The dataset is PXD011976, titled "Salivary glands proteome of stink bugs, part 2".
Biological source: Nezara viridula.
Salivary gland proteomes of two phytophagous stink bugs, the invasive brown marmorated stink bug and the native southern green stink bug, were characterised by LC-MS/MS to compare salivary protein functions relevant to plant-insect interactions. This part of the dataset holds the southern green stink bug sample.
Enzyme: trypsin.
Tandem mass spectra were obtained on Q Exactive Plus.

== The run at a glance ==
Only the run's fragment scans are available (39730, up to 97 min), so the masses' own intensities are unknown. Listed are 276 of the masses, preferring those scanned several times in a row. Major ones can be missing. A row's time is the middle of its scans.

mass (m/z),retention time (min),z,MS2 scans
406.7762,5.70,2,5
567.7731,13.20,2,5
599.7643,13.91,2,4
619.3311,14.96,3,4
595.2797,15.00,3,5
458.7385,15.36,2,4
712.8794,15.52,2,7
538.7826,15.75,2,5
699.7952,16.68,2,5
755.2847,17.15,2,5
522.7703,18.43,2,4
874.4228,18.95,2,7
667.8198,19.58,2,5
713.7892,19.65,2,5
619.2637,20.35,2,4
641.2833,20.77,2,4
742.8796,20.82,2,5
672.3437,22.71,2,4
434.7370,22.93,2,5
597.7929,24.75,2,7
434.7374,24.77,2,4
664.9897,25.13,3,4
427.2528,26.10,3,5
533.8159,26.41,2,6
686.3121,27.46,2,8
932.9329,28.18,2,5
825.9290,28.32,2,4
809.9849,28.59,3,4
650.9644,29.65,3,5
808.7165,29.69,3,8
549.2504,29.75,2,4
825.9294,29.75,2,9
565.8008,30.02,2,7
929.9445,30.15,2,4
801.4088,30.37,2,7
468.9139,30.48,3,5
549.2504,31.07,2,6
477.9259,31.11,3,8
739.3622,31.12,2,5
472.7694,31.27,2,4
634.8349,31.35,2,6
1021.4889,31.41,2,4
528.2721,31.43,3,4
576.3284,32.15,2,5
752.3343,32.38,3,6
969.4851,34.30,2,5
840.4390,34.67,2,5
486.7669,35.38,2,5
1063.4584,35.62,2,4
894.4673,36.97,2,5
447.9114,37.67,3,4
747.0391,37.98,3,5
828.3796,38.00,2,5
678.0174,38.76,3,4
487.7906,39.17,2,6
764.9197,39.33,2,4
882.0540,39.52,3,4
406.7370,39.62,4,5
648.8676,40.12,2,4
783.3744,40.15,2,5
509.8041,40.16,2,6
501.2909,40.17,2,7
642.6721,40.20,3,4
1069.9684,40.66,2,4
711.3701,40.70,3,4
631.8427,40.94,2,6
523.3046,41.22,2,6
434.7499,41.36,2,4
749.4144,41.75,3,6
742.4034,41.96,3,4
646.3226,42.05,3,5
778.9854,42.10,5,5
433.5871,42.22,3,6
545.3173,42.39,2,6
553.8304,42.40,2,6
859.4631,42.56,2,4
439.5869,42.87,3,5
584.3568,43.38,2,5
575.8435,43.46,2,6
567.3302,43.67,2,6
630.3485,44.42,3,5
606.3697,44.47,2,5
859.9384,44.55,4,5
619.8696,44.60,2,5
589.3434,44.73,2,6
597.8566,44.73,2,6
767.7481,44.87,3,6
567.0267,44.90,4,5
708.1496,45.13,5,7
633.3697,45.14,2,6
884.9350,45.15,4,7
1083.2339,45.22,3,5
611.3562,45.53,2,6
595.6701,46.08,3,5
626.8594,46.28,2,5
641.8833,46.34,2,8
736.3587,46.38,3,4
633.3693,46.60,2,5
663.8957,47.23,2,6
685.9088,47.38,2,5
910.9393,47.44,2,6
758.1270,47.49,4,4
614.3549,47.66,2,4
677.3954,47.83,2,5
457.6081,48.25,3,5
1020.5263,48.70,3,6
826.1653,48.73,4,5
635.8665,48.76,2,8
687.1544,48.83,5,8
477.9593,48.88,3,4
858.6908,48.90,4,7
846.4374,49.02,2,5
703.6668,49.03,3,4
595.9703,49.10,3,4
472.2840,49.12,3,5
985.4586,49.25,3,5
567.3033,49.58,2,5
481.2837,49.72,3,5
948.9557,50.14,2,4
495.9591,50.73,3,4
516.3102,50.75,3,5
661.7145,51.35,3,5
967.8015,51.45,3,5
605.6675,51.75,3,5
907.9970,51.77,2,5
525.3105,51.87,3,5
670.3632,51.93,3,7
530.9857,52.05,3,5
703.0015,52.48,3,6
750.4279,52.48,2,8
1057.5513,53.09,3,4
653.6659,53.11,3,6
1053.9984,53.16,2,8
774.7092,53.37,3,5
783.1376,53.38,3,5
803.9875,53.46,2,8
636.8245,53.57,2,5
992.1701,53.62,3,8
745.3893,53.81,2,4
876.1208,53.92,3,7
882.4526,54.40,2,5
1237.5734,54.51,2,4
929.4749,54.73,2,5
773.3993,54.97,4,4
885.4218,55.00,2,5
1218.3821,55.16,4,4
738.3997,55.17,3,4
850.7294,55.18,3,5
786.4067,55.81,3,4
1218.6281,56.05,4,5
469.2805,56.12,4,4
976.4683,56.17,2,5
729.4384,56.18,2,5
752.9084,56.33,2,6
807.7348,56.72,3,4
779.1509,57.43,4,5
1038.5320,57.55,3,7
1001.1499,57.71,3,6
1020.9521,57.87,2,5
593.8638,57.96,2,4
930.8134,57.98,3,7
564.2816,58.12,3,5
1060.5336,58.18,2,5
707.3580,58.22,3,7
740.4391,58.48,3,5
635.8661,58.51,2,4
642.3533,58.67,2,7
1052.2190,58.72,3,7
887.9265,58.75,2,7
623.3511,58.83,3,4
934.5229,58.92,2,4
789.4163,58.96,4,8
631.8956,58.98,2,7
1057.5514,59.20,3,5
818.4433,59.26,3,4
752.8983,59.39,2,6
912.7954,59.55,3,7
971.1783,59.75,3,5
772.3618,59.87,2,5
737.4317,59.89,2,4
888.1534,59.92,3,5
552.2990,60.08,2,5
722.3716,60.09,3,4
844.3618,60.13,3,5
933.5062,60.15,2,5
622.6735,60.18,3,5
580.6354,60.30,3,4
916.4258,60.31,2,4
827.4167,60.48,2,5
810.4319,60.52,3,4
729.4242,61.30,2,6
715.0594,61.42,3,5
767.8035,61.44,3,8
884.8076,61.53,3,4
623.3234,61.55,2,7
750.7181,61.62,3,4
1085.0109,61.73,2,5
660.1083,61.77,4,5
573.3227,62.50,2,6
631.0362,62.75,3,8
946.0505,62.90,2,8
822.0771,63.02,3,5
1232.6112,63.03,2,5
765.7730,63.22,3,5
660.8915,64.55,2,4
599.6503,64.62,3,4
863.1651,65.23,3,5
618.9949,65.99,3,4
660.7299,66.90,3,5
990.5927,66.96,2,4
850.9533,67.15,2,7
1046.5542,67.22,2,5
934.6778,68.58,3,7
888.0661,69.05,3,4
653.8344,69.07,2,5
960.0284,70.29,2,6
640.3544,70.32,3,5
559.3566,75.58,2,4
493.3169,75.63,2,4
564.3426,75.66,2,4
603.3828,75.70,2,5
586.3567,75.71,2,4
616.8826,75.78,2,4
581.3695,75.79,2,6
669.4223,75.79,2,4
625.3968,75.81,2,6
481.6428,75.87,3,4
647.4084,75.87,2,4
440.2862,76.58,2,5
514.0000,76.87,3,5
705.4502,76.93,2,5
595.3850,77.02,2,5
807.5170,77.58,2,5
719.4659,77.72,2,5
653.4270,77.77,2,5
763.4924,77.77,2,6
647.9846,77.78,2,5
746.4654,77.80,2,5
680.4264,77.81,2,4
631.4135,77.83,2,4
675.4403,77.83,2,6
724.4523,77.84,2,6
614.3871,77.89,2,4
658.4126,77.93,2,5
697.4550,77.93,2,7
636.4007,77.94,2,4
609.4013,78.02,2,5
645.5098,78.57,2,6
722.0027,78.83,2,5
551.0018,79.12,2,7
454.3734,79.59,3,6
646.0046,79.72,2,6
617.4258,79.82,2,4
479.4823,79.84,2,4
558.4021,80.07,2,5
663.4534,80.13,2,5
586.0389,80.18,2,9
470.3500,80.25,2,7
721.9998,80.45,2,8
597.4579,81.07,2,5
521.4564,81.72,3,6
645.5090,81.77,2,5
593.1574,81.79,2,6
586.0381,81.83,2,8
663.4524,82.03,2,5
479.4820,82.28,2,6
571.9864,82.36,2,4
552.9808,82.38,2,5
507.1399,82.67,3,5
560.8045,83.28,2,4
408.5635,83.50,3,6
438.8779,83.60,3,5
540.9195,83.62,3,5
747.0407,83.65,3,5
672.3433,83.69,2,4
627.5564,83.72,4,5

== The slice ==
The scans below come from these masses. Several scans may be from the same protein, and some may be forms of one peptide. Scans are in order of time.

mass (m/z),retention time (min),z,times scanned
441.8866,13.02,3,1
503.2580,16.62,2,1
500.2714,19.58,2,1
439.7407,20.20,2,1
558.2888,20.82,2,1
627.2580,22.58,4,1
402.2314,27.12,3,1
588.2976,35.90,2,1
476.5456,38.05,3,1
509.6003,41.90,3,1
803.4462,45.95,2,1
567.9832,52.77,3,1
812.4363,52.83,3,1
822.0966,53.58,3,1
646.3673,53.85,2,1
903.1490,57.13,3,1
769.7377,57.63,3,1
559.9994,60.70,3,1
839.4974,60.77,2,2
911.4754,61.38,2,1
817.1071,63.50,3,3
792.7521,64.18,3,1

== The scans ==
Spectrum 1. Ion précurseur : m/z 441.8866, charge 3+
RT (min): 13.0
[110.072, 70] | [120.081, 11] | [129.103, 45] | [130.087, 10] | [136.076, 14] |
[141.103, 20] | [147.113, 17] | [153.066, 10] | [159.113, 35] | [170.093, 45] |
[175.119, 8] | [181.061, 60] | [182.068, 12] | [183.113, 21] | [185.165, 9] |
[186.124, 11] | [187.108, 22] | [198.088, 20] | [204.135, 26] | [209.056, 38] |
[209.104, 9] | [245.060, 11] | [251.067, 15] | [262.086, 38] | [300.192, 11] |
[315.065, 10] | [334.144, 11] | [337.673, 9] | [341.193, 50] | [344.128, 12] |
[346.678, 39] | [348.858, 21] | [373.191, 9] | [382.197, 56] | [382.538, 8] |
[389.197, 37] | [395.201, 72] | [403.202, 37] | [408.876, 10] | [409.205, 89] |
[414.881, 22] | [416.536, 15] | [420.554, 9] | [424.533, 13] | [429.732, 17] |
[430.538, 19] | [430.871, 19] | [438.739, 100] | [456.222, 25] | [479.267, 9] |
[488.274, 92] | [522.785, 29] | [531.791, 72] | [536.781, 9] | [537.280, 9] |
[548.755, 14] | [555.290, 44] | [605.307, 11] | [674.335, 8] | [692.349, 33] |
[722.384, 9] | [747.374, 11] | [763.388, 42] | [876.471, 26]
Match: unknown

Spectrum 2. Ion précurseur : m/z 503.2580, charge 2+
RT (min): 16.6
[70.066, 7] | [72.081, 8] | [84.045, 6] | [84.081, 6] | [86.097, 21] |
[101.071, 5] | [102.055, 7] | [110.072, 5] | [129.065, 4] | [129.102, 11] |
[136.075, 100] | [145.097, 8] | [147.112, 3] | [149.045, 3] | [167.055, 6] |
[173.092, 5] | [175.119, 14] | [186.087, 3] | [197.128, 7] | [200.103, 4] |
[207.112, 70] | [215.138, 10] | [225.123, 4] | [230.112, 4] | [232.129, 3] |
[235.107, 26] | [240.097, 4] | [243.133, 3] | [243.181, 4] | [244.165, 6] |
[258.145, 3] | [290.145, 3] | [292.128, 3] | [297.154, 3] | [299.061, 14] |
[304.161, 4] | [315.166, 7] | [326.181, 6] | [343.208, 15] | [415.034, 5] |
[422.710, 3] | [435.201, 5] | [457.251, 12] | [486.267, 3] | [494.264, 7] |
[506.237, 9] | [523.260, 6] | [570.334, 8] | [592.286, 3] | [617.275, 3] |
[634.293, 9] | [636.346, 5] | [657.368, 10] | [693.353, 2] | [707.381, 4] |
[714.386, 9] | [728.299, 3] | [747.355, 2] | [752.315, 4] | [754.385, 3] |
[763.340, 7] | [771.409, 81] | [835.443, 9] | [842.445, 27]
Match: YAGGSLNPAR (0.99)
From: Aquaporin (NEZAVI_LOCUS5291, A0A9P0EB41)
Peak labels: 136.08 is imm Y, 771.41 is y8+, 207.11 is a2+, 842.45 is y9+, 235.11 is b2+, 86.10 is imm L/I, 343.21 is y3+, 175.12 is y1+, 457.25 is y4+, 657.37 is y6+, 714.39 is y7+, 570.33 is y5+, 70.07 is imm P, 315.17 is SLN internal, 326.18 is y3-NH3+, 101.07 is AG-CO internal, 129.07 is AG internal, 292.13 is b3+, 186.09 is AGG internal, 297.15 is SLN-H2O internal, 258.15 is GSL internal, 754.39 is y8-NH3+

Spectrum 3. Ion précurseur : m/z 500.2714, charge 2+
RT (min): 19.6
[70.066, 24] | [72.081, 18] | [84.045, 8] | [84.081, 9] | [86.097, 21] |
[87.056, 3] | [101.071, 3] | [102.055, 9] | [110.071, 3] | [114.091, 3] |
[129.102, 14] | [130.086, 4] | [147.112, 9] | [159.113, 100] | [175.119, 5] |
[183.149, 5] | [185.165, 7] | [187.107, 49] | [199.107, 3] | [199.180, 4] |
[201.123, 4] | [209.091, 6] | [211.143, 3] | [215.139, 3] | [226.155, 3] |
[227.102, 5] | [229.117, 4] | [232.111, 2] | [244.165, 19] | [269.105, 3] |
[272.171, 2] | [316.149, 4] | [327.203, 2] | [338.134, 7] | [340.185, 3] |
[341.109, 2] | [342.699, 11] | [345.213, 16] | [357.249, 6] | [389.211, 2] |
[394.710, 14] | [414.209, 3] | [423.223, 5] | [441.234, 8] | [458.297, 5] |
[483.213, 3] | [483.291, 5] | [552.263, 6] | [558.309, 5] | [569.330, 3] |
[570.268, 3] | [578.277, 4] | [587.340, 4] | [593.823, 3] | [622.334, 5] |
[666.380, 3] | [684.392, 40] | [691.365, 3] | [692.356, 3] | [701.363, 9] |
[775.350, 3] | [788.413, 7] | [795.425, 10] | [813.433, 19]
Match: SVEPELTPK (0.99)
From: TOG domain-containing protein (NEZAVI_LOCUS11281, A0A9P0HI52)
Peak labels: 159.11 is a2+, 187.11 is b2+, 684.39 is y6+, 70.07 is imm P, 86.10 is imm L/I, 244.17 is y2+, 813.43 is y7+, 72.08 is imm V, 345.21 is y3+, 129.10 is y1-H2O+, 342.70 is y6++, 795.43 is y7-H2O+, 84.08 is imm K-NH3, 102.06 is imm E, 147.11 is y1+, 441.23 is PELT internal, 84.05 is imm E-H2O, 209.09 is EP-H2O internal, 227.10 is EP internal, 458.30 is y4+, 229.12 is VE internal, 316.15 is b3+, 130.09 is y1-NH3+, 201.12 is VE-CO internal, 587.34 is y5+, 666.38 is y6-H2O+, 340.19 is PEL internal, 199.11 is TP internal, 226.16 is y2-H2O+, 215.14 is LT internal, 569.33 is y5-H2O+, 327.20 is y3-H2O+

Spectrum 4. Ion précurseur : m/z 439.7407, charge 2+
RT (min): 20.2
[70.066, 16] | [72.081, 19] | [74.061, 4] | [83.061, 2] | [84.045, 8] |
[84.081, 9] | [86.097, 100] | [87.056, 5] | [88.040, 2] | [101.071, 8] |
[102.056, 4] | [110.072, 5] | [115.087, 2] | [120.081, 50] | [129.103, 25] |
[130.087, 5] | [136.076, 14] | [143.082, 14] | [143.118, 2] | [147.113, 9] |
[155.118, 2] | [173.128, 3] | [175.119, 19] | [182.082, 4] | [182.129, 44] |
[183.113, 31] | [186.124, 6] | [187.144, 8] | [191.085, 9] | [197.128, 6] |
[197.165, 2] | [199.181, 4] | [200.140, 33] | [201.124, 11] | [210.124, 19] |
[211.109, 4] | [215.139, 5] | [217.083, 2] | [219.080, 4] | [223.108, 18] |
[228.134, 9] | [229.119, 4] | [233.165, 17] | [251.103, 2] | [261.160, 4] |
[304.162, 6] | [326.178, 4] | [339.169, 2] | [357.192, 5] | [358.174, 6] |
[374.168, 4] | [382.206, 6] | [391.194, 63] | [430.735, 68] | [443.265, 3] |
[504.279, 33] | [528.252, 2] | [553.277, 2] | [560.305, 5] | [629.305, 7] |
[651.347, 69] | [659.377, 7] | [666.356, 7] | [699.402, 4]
Match: QVFISER (0.99)
From: TOG domain-containing protein (NEZAVI_LOCUS11281, A0A9P0HI52)
Peak labels: 86.10 is imm L/I, 651.35 is y5+, 430.74 is p-H2O++, 391.19 is y3+, 120.08 is imm F, 504.28 is y4+, 200.14 is a2+, 183.11 is IS-H2O internal, 210.12 is b2-H2O+, 72.08 is imm V, 175.12 is y1+, 233.17 is FI-CO internal, 201.12 is IS internal, 228.13 is b2+, 84.05 is imm E-H2O, 101.07 is a1+, 358.17 is b3-NH3+, 304.16 is y2+, 357.19 is b3-H2O+, 326.18 is y5++, 374.17 is y3-NH3+, 102.06 is imm E, 211.11 is b2-NH3+, 261.16 is FI internal, 173.13 is IS-CO internal, 217.08 is SE internal

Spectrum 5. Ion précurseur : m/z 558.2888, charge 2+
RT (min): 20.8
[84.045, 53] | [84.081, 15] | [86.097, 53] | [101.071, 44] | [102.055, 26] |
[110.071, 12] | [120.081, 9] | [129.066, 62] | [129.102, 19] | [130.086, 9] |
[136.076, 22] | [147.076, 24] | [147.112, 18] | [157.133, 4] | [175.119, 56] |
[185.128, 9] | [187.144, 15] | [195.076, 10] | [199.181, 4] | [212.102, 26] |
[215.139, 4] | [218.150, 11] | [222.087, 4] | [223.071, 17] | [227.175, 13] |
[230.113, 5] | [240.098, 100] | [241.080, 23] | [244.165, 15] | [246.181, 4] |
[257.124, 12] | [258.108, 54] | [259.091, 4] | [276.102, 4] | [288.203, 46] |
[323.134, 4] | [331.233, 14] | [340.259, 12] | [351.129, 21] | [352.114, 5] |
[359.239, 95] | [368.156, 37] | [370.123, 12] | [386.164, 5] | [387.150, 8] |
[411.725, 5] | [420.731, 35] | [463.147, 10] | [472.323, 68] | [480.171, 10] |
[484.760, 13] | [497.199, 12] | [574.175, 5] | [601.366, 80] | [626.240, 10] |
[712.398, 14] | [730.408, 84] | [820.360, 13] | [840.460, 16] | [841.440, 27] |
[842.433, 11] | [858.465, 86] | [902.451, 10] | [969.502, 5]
Match: EQQEELALR (0.99)
From: TOG domain-containing protein (NEZAVI_LOCUS11281, A0A9P0HI52)
Peak labels: 240.10 is b2-H2O+, 359.24 is y3+, 858.47 is y7+, 730.41 is y6+, 601.37 is y5+, 472.32 is y4+, 175.12 is y1+, 258.11 is b2+, 86.10 is imm L/I, 84.05 is imm E-H2O, 288.20 is y2+, 101.07 is imm Q, 368.16 is b3-H2O+, 420.73 is y7-H2O++, 841.44 is y7-NH3+, 102.06 is a1+, 241.08 is b2-NH3+, 840.46 is y7-H2O+, 712.40 is y6-H2O+, 484.76 is y8-H2O++, 497.20 is b4-H2O+, 257.12 is QQ internal, 626.24 is b5-H2O+, 185.13 is LA internal, 387.15 is QEE internal, 230.11 is a2+, 969.50 is y8-NH3+, 386.16 is b3+, 259.09 is EE internal, 157.13 is LA-CO internal

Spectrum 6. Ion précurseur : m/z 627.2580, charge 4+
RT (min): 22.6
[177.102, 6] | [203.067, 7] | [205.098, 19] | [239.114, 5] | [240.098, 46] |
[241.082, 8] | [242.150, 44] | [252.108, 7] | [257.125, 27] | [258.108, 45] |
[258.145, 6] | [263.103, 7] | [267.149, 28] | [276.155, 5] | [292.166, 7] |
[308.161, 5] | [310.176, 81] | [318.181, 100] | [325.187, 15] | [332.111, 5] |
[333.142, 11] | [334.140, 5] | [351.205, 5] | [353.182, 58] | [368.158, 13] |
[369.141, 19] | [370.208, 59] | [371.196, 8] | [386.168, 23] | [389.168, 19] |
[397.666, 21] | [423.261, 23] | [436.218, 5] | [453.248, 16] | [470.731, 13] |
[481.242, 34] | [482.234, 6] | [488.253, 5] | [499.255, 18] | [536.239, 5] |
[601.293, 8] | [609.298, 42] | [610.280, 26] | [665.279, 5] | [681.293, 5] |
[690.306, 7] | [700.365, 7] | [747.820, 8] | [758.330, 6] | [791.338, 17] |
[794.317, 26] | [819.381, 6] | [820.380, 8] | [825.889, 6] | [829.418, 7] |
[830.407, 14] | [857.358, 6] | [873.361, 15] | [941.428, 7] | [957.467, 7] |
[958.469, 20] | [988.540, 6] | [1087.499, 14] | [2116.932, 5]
Match: NHHFEEMSDEYTLDHTDEEK (0.99)
From: Pre-mRNA-processing factor 39 (NEZAVI_LOCUS9038, A0A9P0HD92)
Peak labels: 794.32 is b6+, 397.67 is b6++, 389.17 is b3+, 791.34 is y13++, 873.36 is y7+, 1087.50 is y9+, 333.14 is b5++, 747.82 is y12++, 252.11 is b2+, 690.31 is y11++, 758.33 is y6+, 258.15 is y2-H2O+, 681.29 is y11-H2O++, 665.28 is b5+, 276.16 is y2+, 536.24 is b4+

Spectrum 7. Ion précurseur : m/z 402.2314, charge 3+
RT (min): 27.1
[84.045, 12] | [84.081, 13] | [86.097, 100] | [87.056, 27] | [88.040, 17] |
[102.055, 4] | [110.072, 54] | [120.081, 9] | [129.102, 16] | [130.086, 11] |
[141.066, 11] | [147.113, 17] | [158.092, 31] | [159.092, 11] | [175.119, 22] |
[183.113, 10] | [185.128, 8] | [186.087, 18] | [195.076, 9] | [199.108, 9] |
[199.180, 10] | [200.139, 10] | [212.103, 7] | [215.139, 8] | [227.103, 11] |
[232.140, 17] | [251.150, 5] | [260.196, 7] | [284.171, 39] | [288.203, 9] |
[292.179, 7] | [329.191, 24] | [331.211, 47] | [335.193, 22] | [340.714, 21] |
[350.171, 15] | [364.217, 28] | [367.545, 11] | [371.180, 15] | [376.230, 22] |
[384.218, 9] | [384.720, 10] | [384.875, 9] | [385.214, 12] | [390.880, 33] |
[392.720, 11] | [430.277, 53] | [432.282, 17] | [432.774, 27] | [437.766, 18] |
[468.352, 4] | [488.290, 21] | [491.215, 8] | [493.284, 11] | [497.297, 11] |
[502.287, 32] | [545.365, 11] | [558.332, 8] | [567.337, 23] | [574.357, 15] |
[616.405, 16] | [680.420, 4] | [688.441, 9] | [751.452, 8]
Match: NPELALHVVGR (0.99)
From: TOG domain-containing protein (NEZAVI_LOCUS11281, A0A9P0HI52)
Peak labels: 86.10 is imm L/I, 110.07 is imm H, 430.28 is y4+, 331.21 is y3+, 284.17 is y5++, 158.09 is y1-NH3+, 364.22 is y10+++, 87.06 is a1+, 432.77 is y8++, 567.34 is y5+, 175.12 is y1+, 376.23 is y7++, 340.71 is y6++, 488.29 is y9-H2O++, 232.14 is y2+, 84.05 is imm E-H2O, 497.30 is y9++, 227.10 is PE internal, 195.08 is b2-NH3+, 199.11 is PE-CO internal, 751.45 is y7+, 185.13 is LA internal, 212.10 is b2+, 251.15 is LH internal, 102.06 is imm E, 680.42 is y6+

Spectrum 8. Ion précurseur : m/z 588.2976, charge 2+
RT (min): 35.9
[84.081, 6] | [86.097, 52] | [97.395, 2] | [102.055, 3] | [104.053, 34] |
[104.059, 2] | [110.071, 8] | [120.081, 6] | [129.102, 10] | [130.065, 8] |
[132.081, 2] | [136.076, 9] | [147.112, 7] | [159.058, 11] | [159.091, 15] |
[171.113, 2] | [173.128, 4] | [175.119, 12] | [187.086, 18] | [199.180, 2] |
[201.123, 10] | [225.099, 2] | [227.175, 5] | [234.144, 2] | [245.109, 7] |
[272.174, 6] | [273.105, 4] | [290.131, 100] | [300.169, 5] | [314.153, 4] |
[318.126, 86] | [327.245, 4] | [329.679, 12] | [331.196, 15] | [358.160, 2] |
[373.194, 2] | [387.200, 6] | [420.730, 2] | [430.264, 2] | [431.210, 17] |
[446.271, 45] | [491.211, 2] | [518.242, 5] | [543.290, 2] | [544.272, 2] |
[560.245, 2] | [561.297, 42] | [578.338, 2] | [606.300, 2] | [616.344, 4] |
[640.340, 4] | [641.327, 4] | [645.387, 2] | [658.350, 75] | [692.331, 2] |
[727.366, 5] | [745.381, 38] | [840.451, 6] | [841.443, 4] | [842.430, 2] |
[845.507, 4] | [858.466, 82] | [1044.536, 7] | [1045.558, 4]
Match: unknown

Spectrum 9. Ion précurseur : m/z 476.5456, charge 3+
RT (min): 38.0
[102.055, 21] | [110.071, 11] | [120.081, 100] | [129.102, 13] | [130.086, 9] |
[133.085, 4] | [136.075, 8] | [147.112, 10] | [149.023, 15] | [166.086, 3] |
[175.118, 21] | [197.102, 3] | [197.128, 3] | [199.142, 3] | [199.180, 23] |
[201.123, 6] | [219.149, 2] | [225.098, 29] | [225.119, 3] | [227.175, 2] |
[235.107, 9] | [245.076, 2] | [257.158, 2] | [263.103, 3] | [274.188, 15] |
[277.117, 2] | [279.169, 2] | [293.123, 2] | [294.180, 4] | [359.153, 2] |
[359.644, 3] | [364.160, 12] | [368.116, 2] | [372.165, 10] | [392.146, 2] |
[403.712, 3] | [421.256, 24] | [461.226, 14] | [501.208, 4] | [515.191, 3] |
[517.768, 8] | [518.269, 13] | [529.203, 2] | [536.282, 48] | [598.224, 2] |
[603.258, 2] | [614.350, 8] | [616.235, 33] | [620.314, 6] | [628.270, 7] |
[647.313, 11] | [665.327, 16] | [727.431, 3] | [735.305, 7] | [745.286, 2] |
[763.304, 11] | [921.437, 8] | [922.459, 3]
Match: SHFEDFEDFVR (0.99)
From: Pre-mRNA-processing factor 39 (NEZAVI_LOCUS9038, A0A9P0HD92)
Peak labels: 120.08 is imm F, 536.28 is y4+, 616.24 is b5+, 225.10 is b2+, 421.26 is y3+, 175.12 is y1+, 102.06 is imm E, 665.33 is y5+, 274.19 is y2+, 518.27 is y4-H2O+, 647.31 is y5-H2O+, 763.30 is b6+, 110.07 is imm H, 372.17 is b3+, 235.11 is DF-CO internal, 735.31 is a6+, 501.21 is b4+, 263.10 is DF internal, 197.10 is a2+, 392.15 is FED internal, 598.22 is b5-H2O+, 745.29 is b6-H2O+, 529.20 is HFED internal, 245.08 is ED internal, 257.16 is y2-NH3+, 277.12 is FE internal

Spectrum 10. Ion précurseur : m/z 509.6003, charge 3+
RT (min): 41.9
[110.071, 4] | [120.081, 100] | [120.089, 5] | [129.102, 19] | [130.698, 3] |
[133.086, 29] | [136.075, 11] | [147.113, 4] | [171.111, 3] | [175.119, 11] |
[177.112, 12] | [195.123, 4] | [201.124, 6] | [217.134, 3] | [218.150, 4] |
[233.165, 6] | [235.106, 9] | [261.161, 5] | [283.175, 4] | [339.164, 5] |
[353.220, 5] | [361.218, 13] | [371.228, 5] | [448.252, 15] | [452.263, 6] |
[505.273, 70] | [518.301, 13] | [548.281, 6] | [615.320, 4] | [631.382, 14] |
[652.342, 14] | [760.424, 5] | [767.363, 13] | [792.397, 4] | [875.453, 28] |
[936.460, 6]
Match: KLEFLEDFGSSVR (0.99)
From: Pre-mRNA-processing factor 39 (NEZAVI_LOCUS9038, A0A9P0HD92)
Peak labels: 120.08 is imm F, 505.27 is y5+, 875.45 is b7+, 448.25 is y4+, 652.34 is y6+, 631.38 is b5+, 518.30 is b4+, 361.22 is y3+, 767.36 is y7+, 177.11 is b3-H2O++, 175.12 is y1+, 233.17 is FL-CO internal, 371.23 is b3+, 760.42 is b6+, 353.22 is b3-H2O+, 261.16 is FL internal

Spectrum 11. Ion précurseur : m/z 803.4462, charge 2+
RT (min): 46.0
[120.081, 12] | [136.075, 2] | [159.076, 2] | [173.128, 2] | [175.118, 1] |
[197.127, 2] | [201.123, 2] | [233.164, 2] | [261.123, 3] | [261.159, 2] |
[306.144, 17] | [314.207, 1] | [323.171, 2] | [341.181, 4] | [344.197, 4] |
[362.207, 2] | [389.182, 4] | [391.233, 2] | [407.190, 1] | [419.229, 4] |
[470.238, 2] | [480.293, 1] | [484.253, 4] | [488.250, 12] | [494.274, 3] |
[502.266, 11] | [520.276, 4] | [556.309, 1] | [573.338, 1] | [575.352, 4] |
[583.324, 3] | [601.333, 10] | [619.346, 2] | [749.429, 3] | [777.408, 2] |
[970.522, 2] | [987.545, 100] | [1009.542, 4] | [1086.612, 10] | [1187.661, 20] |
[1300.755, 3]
Match: SAFITVPISDVTISR (0.99)
From: TOG domain-containing protein (NEZAVI_LOCUS11281, A0A9P0HI52)
Peak labels: 987.55 is y9+, 1187.66 is y11+, 306.14 is b3+, 120.08 is imm F, 502.27 is b5-H2O+, 601.33 is b6-H2O+, 1086.61 is y10+, 575.35 is y5+, 344.20 is FIT-H2O internal, 520.28 is b5+, 419.23 is b4+, 494.27 is y9++, 1300.76 is y12+, 233.16 is FI-CO internal, 777.41 is y7+, 391.23 is a4+, 159.08 is b2+, 261.16 is FI internal, 619.35 is b6+, 197.13 is VP internal, 362.21 is FIT internal, 970.52 is y9-NH3+, 175.12 is y1+
Apparently also in the isolation window: SLILVNSDPVLSYPYPTAPHVK/3 at m/z 804.11, with 201.12 is b2+, 314.21 is b3+, 480.29 is y4+, 749.43 is y7+, 1009.54 is y9+

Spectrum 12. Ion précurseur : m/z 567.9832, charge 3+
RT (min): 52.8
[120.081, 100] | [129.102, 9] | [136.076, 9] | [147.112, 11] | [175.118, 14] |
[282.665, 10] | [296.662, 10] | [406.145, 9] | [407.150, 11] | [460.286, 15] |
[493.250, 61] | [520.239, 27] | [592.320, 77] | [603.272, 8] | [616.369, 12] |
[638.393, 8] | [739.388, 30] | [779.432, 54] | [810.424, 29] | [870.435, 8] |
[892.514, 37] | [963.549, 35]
Match: HLQNVFAIYDQLLK (0.99)
From: Pre-mRNA-processing factor 39 (NEZAVI_LOCUS9038, A0A9P0HD92)
Peak labels: 120.08 is imm F, 592.32 is b5+, 493.25 is b4+, 779.43 is y6+, 892.51 is y7+, 963.55 is y8+, 739.39 is b6+, 810.42 is b7+, 520.24 is IYDQ internal, 616.37 is y5+, 147.11 is y1+, 296.66 is b5++, 136.08 is imm Y, 129.10 is y1-H2O+

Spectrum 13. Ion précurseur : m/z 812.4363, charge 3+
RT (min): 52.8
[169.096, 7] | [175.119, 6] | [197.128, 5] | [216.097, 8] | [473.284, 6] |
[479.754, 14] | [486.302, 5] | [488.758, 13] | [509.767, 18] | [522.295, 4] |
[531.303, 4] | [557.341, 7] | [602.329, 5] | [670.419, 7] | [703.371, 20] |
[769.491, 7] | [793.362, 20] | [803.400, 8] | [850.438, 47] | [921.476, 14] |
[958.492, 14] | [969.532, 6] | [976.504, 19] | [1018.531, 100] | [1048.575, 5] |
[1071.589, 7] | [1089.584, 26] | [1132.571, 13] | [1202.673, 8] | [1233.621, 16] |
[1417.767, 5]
Match: KAVFESLNSILTNPAFTENIAR (0.99)
From: TOG domain-containing protein (NEZAVI_LOCUS11281, A0A9P0HI52)
Peak labels: 1018.53 is y9+, 850.44 is y7+, 1089.58 is b10+, 703.37 is y6+, 976.50 is b9+, 509.77 is y9++, 1233.62 is y11+, 921.48 is y8+, 479.75 is b9-H2O++, 958.49 is b9-H2O+, 1132.57 is y10+, 488.76 is b9++, 216.10 is TN internal, 1202.67 is b11+, 169.10 is PA internal, 1071.59 is b10-H2O+, 473.28 is y4+, 175.12 is y1+, 602.33 is y5+, 1417.77 is b13+

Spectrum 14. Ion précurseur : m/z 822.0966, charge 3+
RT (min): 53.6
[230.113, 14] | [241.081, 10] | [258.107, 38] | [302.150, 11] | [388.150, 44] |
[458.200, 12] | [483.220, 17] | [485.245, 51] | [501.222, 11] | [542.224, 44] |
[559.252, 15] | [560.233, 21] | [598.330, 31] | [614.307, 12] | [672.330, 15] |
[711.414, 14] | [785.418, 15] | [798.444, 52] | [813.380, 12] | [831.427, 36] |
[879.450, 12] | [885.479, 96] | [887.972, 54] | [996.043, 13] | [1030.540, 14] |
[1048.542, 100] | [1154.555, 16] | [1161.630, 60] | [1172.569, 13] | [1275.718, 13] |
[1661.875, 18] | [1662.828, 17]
Match: QEFATILN(deam)GQSLLYSSILGSGHK (0.90)
From: TOG domain-containing protein (NEZAVI_LOCUS11281, A0A9P0HI52)
Peak labels: 1048.54 is y10+, 885.48 is y9+, 1161.63 is y11+, 887.97 is y17++, 798.44 is y8+, 485.25 is y5+, 388.15 is b3-NH3+, 258.11 is b2+, 831.43 is y16++, 598.33 is y6+, 560.23 is b5-NH3+, 559.25 is b5-H2O+, 672.33 is b6-H2O+, 785.42 is b7-H2O+, 1030.54 is y20++, 711.41 is y7+, 230.11 is a2+, 1172.57 is b11-H2O+, 458.20 is b4-H2O+, 879.45 is y17-NH3++, 241.08 is b2-NH3+

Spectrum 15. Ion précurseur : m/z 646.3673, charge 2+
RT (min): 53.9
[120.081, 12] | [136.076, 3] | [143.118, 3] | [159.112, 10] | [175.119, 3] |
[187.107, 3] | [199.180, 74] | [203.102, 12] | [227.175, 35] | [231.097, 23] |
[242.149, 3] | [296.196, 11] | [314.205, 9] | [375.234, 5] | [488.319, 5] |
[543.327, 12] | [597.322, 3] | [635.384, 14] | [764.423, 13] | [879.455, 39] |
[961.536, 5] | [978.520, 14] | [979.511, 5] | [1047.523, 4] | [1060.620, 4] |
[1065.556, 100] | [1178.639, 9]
Match: ILSVDEFLSLR (0.99)
From: Pre-mRNA-processing factor 39 (NEZAVI_LOCUS9038, A0A9P0HD92)
Peak labels: 1065.56 is y9+, 199.18 is a2+, 879.46 is y7+, 227.18 is b2+, 635.38 is y5+, 978.52 is y8+, 764.42 is y6+, 120.08 is imm F, 296.20 is b3-H2O+, 159.11 is SV-CO internal, 1178.64 is y10+, 314.21 is b3+, 488.32 is y4+, 375.23 is y3+, 187.11 is SV internal, 175.12 is y1+

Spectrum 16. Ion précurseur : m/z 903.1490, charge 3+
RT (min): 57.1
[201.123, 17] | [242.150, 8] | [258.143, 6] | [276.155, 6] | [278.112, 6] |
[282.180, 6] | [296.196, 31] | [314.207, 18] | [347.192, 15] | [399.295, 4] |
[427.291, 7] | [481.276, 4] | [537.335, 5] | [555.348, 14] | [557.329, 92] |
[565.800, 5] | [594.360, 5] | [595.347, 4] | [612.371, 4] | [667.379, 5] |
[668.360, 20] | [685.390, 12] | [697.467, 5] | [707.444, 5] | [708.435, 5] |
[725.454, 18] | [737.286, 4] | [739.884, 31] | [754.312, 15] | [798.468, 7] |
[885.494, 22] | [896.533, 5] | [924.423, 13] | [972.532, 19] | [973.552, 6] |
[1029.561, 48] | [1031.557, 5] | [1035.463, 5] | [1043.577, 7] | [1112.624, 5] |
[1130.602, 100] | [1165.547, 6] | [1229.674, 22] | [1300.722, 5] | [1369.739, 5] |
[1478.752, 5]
Match: ISILQGIGNFSYNAVTGSSIQPLAEK (0.99)
From: TOG domain-containing protein (NEZAVI_LOCUS11281, A0A9P0HI52)
Peak labels: 1130.60 is b11+, 557.33 is y5+, 1029.56 is y10+, 296.20 is b3-H2O+, 1229.67 is y12+, 885.49 is y8+, 668.36 is y6-NH3+, 972.53 is y9+, 725.45 is b7+, 314.21 is b3+, 201.12 is b2+, 347.19 is y3+, 555.35 is b5+, 685.39 is y6+, 242.15 is LQ internal, 798.47 is y7+, 427.29 is b4+, 1043.58 is b10+, 276.16 is y2+, 282.18 is PLA internal, 258.14 is y2-H2O+, 278.11 is YN internal, 667.38 is y6-H2O+, 1478.75 is b14+, 707.44 is b7-H2O+, 1112.62 is b11-H2O+, 537.34 is b5-H2O+, 594.36 is b6-H2O+, 1300.72 is y13+, 565.80 is y11++, 896.53 is b9+, 708.44 is b7-NH3+, 595.35 is b6-NH3+, 399.30 is a4+, 612.37 is b6+

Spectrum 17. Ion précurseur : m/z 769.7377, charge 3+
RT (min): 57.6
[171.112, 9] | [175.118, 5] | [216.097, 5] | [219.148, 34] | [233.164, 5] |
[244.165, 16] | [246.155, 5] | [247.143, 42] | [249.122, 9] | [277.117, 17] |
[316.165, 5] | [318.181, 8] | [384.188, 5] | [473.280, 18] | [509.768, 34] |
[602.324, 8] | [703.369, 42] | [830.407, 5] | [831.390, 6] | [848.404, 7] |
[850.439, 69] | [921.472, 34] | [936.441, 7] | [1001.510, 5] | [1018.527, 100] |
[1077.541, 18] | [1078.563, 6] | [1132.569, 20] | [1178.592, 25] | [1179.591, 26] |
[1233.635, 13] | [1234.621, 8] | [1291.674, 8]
Against scan 13, this peptide measures about 128.10 Da lighter. Shared peaks include that scan's y4+, y5+, y6+, y7+, y8+, y9+, y9++ and y10+. Shifted by that mass: scan 13's b9+ to 848.40 (b8+ here).
Match: AVFESLNSILTNPAFTENIAR (0.99)
From: TOG domain-containing protein (NEZAVI_LOCUS11281, A0A9P0HI52)
Peak labels: 1018.53 is y9+, 850.44 is y7+, 703.37 is y6+, 247.14 is VF internal, 219.15 is VF-CO internal, 509.77 is y9++, 921.47 is y8+, 1132.57 is y10+, 473.28 is y4+, 277.12 is FE internal, 171.11 is b2+, 249.12 is FT internal, 602.32 is y5+, 318.18 is b3+, 848.40 is b8+, 831.39 is b8-NH3+, 246.16 is y2+, 384.19 is TNPA internal, 830.41 is b8-H2O+, 1001.51 is y9-NH3+, 216.10 is TN internal, 175.12 is y1+, 316.17 is PAF internal

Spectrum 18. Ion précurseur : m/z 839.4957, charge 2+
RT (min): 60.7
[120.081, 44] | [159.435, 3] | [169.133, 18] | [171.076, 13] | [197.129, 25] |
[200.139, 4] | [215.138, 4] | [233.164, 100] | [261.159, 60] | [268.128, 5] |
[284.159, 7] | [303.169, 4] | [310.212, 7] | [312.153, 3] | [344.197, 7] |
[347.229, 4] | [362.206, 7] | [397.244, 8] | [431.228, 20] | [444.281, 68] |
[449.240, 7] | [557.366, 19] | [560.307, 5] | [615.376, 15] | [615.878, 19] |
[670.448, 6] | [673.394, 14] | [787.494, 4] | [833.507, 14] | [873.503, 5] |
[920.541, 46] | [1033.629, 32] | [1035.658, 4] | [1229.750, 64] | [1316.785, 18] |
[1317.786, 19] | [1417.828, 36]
Match: FITSPVISYILPSLK (0.99)
From: TOG domain-containing protein (NEZAVI_LOCUS11281, A0A9P0HI52)
Peak labels: 233.16 is a2+, 444.28 is y4+, 1229.75 is y11+, 261.16 is b2+, 920.54 is y8+, 120.08 is imm F, 1417.83 is y13+, 1033.63 is y9+, 197.13 is PV internal, 431.23 is b4-H2O+, 1317.79 is y12+ iso1, 557.37 is y5+, 615.88 is y11++ iso1, 1316.79 is y12+, 169.13 is PV-CO internal, 615.38 is y11++, 673.39 is PVISYI internal, 833.51 is y7+, 397.24 is SPVI internal, 362.21 is b3+, 310.21 is PVI internal, 344.20 is b3-H2O+, 284.16 is SPV internal, 449.24 is b4+, 670.45 is y6+, 560.31 is PVISY internal, 215.14 is IT internal, 347.23 is y3+

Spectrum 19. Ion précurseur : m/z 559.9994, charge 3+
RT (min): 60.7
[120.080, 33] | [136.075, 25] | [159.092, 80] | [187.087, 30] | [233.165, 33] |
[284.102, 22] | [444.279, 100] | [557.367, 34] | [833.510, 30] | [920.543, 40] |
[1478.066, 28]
Same neutral mass as scan 18, at another charge and at about the same time. Recurring here: scan 18's y4+, y5+, y7+ and y8+.
Match: FITSPVISYILPSLK (0.90)
From: TOG domain-containing protein (NEZAVI_LOCUS11281, A0A9P0HI52)
Peak labels: 444.28 is y4+, 920.54 is y8+, 557.37 is y5+, 120.08 is imm F, 233.17 is a2+, 833.51 is y7+, 136.08 is imm Y

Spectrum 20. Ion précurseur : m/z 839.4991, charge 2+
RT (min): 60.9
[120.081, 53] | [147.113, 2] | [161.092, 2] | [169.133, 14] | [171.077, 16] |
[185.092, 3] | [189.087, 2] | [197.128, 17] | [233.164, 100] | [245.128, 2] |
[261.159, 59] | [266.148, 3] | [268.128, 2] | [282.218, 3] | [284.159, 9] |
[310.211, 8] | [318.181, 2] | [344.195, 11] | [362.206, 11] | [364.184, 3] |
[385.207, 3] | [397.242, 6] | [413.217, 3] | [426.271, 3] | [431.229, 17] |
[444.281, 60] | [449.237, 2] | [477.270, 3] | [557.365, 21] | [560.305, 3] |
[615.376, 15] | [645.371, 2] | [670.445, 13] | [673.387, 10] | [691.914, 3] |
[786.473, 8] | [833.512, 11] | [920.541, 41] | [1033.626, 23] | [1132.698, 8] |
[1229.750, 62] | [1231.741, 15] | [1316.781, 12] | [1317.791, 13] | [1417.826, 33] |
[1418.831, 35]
The same precursor as scan 18 and at about the same time. The peaks in common include scan 18's y6+, y7+, y8+, y9+, y11+, y11++, y12+ and y13+.
Match: FITSPVISYILPSLK (0.99)
From: TOG domain-containing protein (NEZAVI_LOCUS11281, A0A9P0HI52)
Peak labels: 233.16 is a2+, 1229.75 is y11+, 444.28 is y4+, 261.16 is b2+, 120.08 is imm F, 920.54 is y8+, 1418.83 is y13+ iso1, 1417.83 is y13+, 1033.63 is y9+, 557.37 is y5+, 431.23 is b4-H2O+, 197.13 is PV internal, 171.08 is TS-H2O internal, 615.38 is y11++, 169.13 is PV-CO internal, 670.45 is y6+, 1317.79 is y12+ iso1, 1316.78 is y12+, 344.20 is b3-H2O+, 362.21 is b3+, 833.51 is y7+, 673.39 is PVISYI internal, 284.16 is SPV internal, 310.21 is PVI internal, 1132.70 is y10+, 397.24 is SPVI internal, 385.21 is TSPV internal, 477.27 is ISYI internal, 364.18 is ISY internal, 560.31 is PVISY internal, 266.15 is SPV-H2O internal, 185.09 is SP internal, 426.27 is y4-H2O+, 449.24 is b4+, 189.09 is TS internal, 161.09 is TS-CO internal, 147.11 is y1+

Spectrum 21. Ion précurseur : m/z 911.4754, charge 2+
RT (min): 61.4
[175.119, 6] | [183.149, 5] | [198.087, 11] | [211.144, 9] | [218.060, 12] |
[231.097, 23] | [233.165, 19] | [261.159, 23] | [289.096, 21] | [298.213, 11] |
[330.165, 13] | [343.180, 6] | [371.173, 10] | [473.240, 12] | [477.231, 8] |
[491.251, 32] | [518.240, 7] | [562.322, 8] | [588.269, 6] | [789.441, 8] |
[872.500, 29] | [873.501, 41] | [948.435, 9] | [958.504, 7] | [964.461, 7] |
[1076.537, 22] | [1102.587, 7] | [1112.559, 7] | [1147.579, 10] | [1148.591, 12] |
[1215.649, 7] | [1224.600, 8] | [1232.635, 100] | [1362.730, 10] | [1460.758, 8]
Match: FITEVPSC(cam)VLTWLEK (0.90)
From: TOG domain-containing protein (NEZAVI_LOCUS11281, A0A9P0HI52)
Peak labels: 1232.64 is y10+, 491.25 is b4+, 261.16 is b2+, 233.17 is a2+, 330.17 is TEV internal, 473.24 is b4-H2O+, 789.44 is y6+, 1460.76 is y12+

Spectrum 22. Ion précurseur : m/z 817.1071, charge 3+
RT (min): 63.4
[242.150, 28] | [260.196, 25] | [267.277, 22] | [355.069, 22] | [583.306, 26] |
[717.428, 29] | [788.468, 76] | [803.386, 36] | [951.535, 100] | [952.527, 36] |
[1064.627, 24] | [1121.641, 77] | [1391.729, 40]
Match: SVSQSSQVPVVTEGLYAAC(cam)LLLK (0.90)
From: TOG domain-containing protein (NEZAVI_LOCUS11281, A0A9P0HI52)
Peak labels: 951.54 is y8+, 1121.64 is y10+, 788.47 is y7+, 803.39 is b8+, 717.43 is y6+, 583.31 is PVVTEG internal, 260.20 is y2+, 1064.63 is y9+

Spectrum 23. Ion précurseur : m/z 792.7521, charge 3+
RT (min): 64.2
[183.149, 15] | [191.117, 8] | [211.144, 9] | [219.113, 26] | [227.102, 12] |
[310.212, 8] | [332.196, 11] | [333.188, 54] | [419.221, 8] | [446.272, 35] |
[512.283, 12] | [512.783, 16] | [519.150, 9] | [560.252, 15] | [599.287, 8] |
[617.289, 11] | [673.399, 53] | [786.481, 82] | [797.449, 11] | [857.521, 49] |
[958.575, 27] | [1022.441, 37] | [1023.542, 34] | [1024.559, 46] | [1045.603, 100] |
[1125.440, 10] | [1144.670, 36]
Match: FAISSESANDPIVSTALNLLSAR (0.99)
From: TOG domain-containing protein (NEZAVI_LOCUS11281, A0A9P0HI52)
Peak labels: 1045.60 is y10+, 786.48 is y7+, 333.19 is y3+, 673.40 is y6+, 857.52 is y8+, 1022.44 is b10+, 1144.67 is y11+, 446.27 is y4+, 958.58 is y9+, 219.11 is b2+, 183.15 is PI-CO internal, 332.20 is b3+, 617.29 is b6-H2O+, 211.14 is PI internal, 191.12 is a2+, 310.21 is PIV internal

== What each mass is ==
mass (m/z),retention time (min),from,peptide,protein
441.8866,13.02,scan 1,unassigned,-
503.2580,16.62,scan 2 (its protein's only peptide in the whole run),YAGGSLNPAR,Aquaporin (A0A9P0EB41) (rests on one peptide)
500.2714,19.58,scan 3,SVEPELTPK,TOG domain-containing protein (A0A9P0HI52)
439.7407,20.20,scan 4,QVFISER,TOG domain-containing protein (A0A9P0HI52)
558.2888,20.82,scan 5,EQQEELALR,TOG domain-containing protein (A0A9P0HI52)
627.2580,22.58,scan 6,NHHFEEMSDEYTLDHTDEEK,Pre-mRNA-processing factor 39 (A0A9P0HD92)
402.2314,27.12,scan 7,NPELALHVVGR,TOG domain-containing protein (A0A9P0HI52)
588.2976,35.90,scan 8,unassigned,-
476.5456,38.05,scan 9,SHFEDFEDFVR,Pre-mRNA-processing factor 39 (A0A9P0HD92)
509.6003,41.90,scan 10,KLEFLEDFGSSVR,Pre-mRNA-processing factor 39 (A0A9P0HD92)
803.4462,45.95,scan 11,SAFITVPISDVTISR,TOG domain-containing protein (A0A9P0HI52)
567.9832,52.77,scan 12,HLQNVFAIYDQLLK,Pre-mRNA-processing factor 39 (A0A9P0HD92)
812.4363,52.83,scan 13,KAVFESLNSILTNPAFTENIAR,TOG domain-containing protein (A0A9P0HI52)
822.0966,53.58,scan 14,QEFATILN(deam)GQSLLYSSILGSGHK,TOG domain-containing protein (A0A9P0HI52)
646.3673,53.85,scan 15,ILSVDEFLSLR,Pre-mRNA-processing factor 39 (A0A9P0HD92)
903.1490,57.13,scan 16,ISILQGIGNFSYNAVTGSSIQPLAEK,TOG domain-containing protein (A0A9P0HI52)
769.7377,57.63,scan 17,AVFESLNSILTNPAFTENIAR,TOG domain-containing protein (A0A9P0HI52)
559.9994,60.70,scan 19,FITSPVISYILPSLK,TOG domain-containing protein (A0A9P0HI52)
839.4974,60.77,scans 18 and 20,FITSPVISYILPSLK,TOG domain-containing protein (A0A9P0HI52)
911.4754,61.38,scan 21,FITEVPSC(cam)VLTWLEK,TOG domain-containing protein (A0A9P0HI52)
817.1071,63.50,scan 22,SVSQSSQVPVVTEGLYAAC(cam)LLLK,TOG domain-containing protein (A0A9P0HI52)
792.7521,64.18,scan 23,FAISSESANDPIVSTALNLLSAR,TOG domain-containing protein (A0A9P0HI52)

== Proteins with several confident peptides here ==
- Scans 3, 4, 5, 7, 11, 13, 14, 16, 17, 18, 19, 20, 21, 22 and 23: 13 peptides of TOG domain-containing protein (NEZAVI_LOCUS11281, A0A9P0HI52). These scans cover residues 27-48, 137-159, 272-282, 359-384, 416-430, 475-497, 521-527, 795-803, 816-824, 902-916 and 957-994 of its 2648 residues.
- Scans 6, 9, 10, 12 and 15: 5 peptides of Pre-mRNA-processing factor 39 (NEZAVI_LOCUS9038, A0A9P0HD92). These scans cover residues 96-115, 396-409, 417-427, 434-444 and 756-768 of its 901 residues.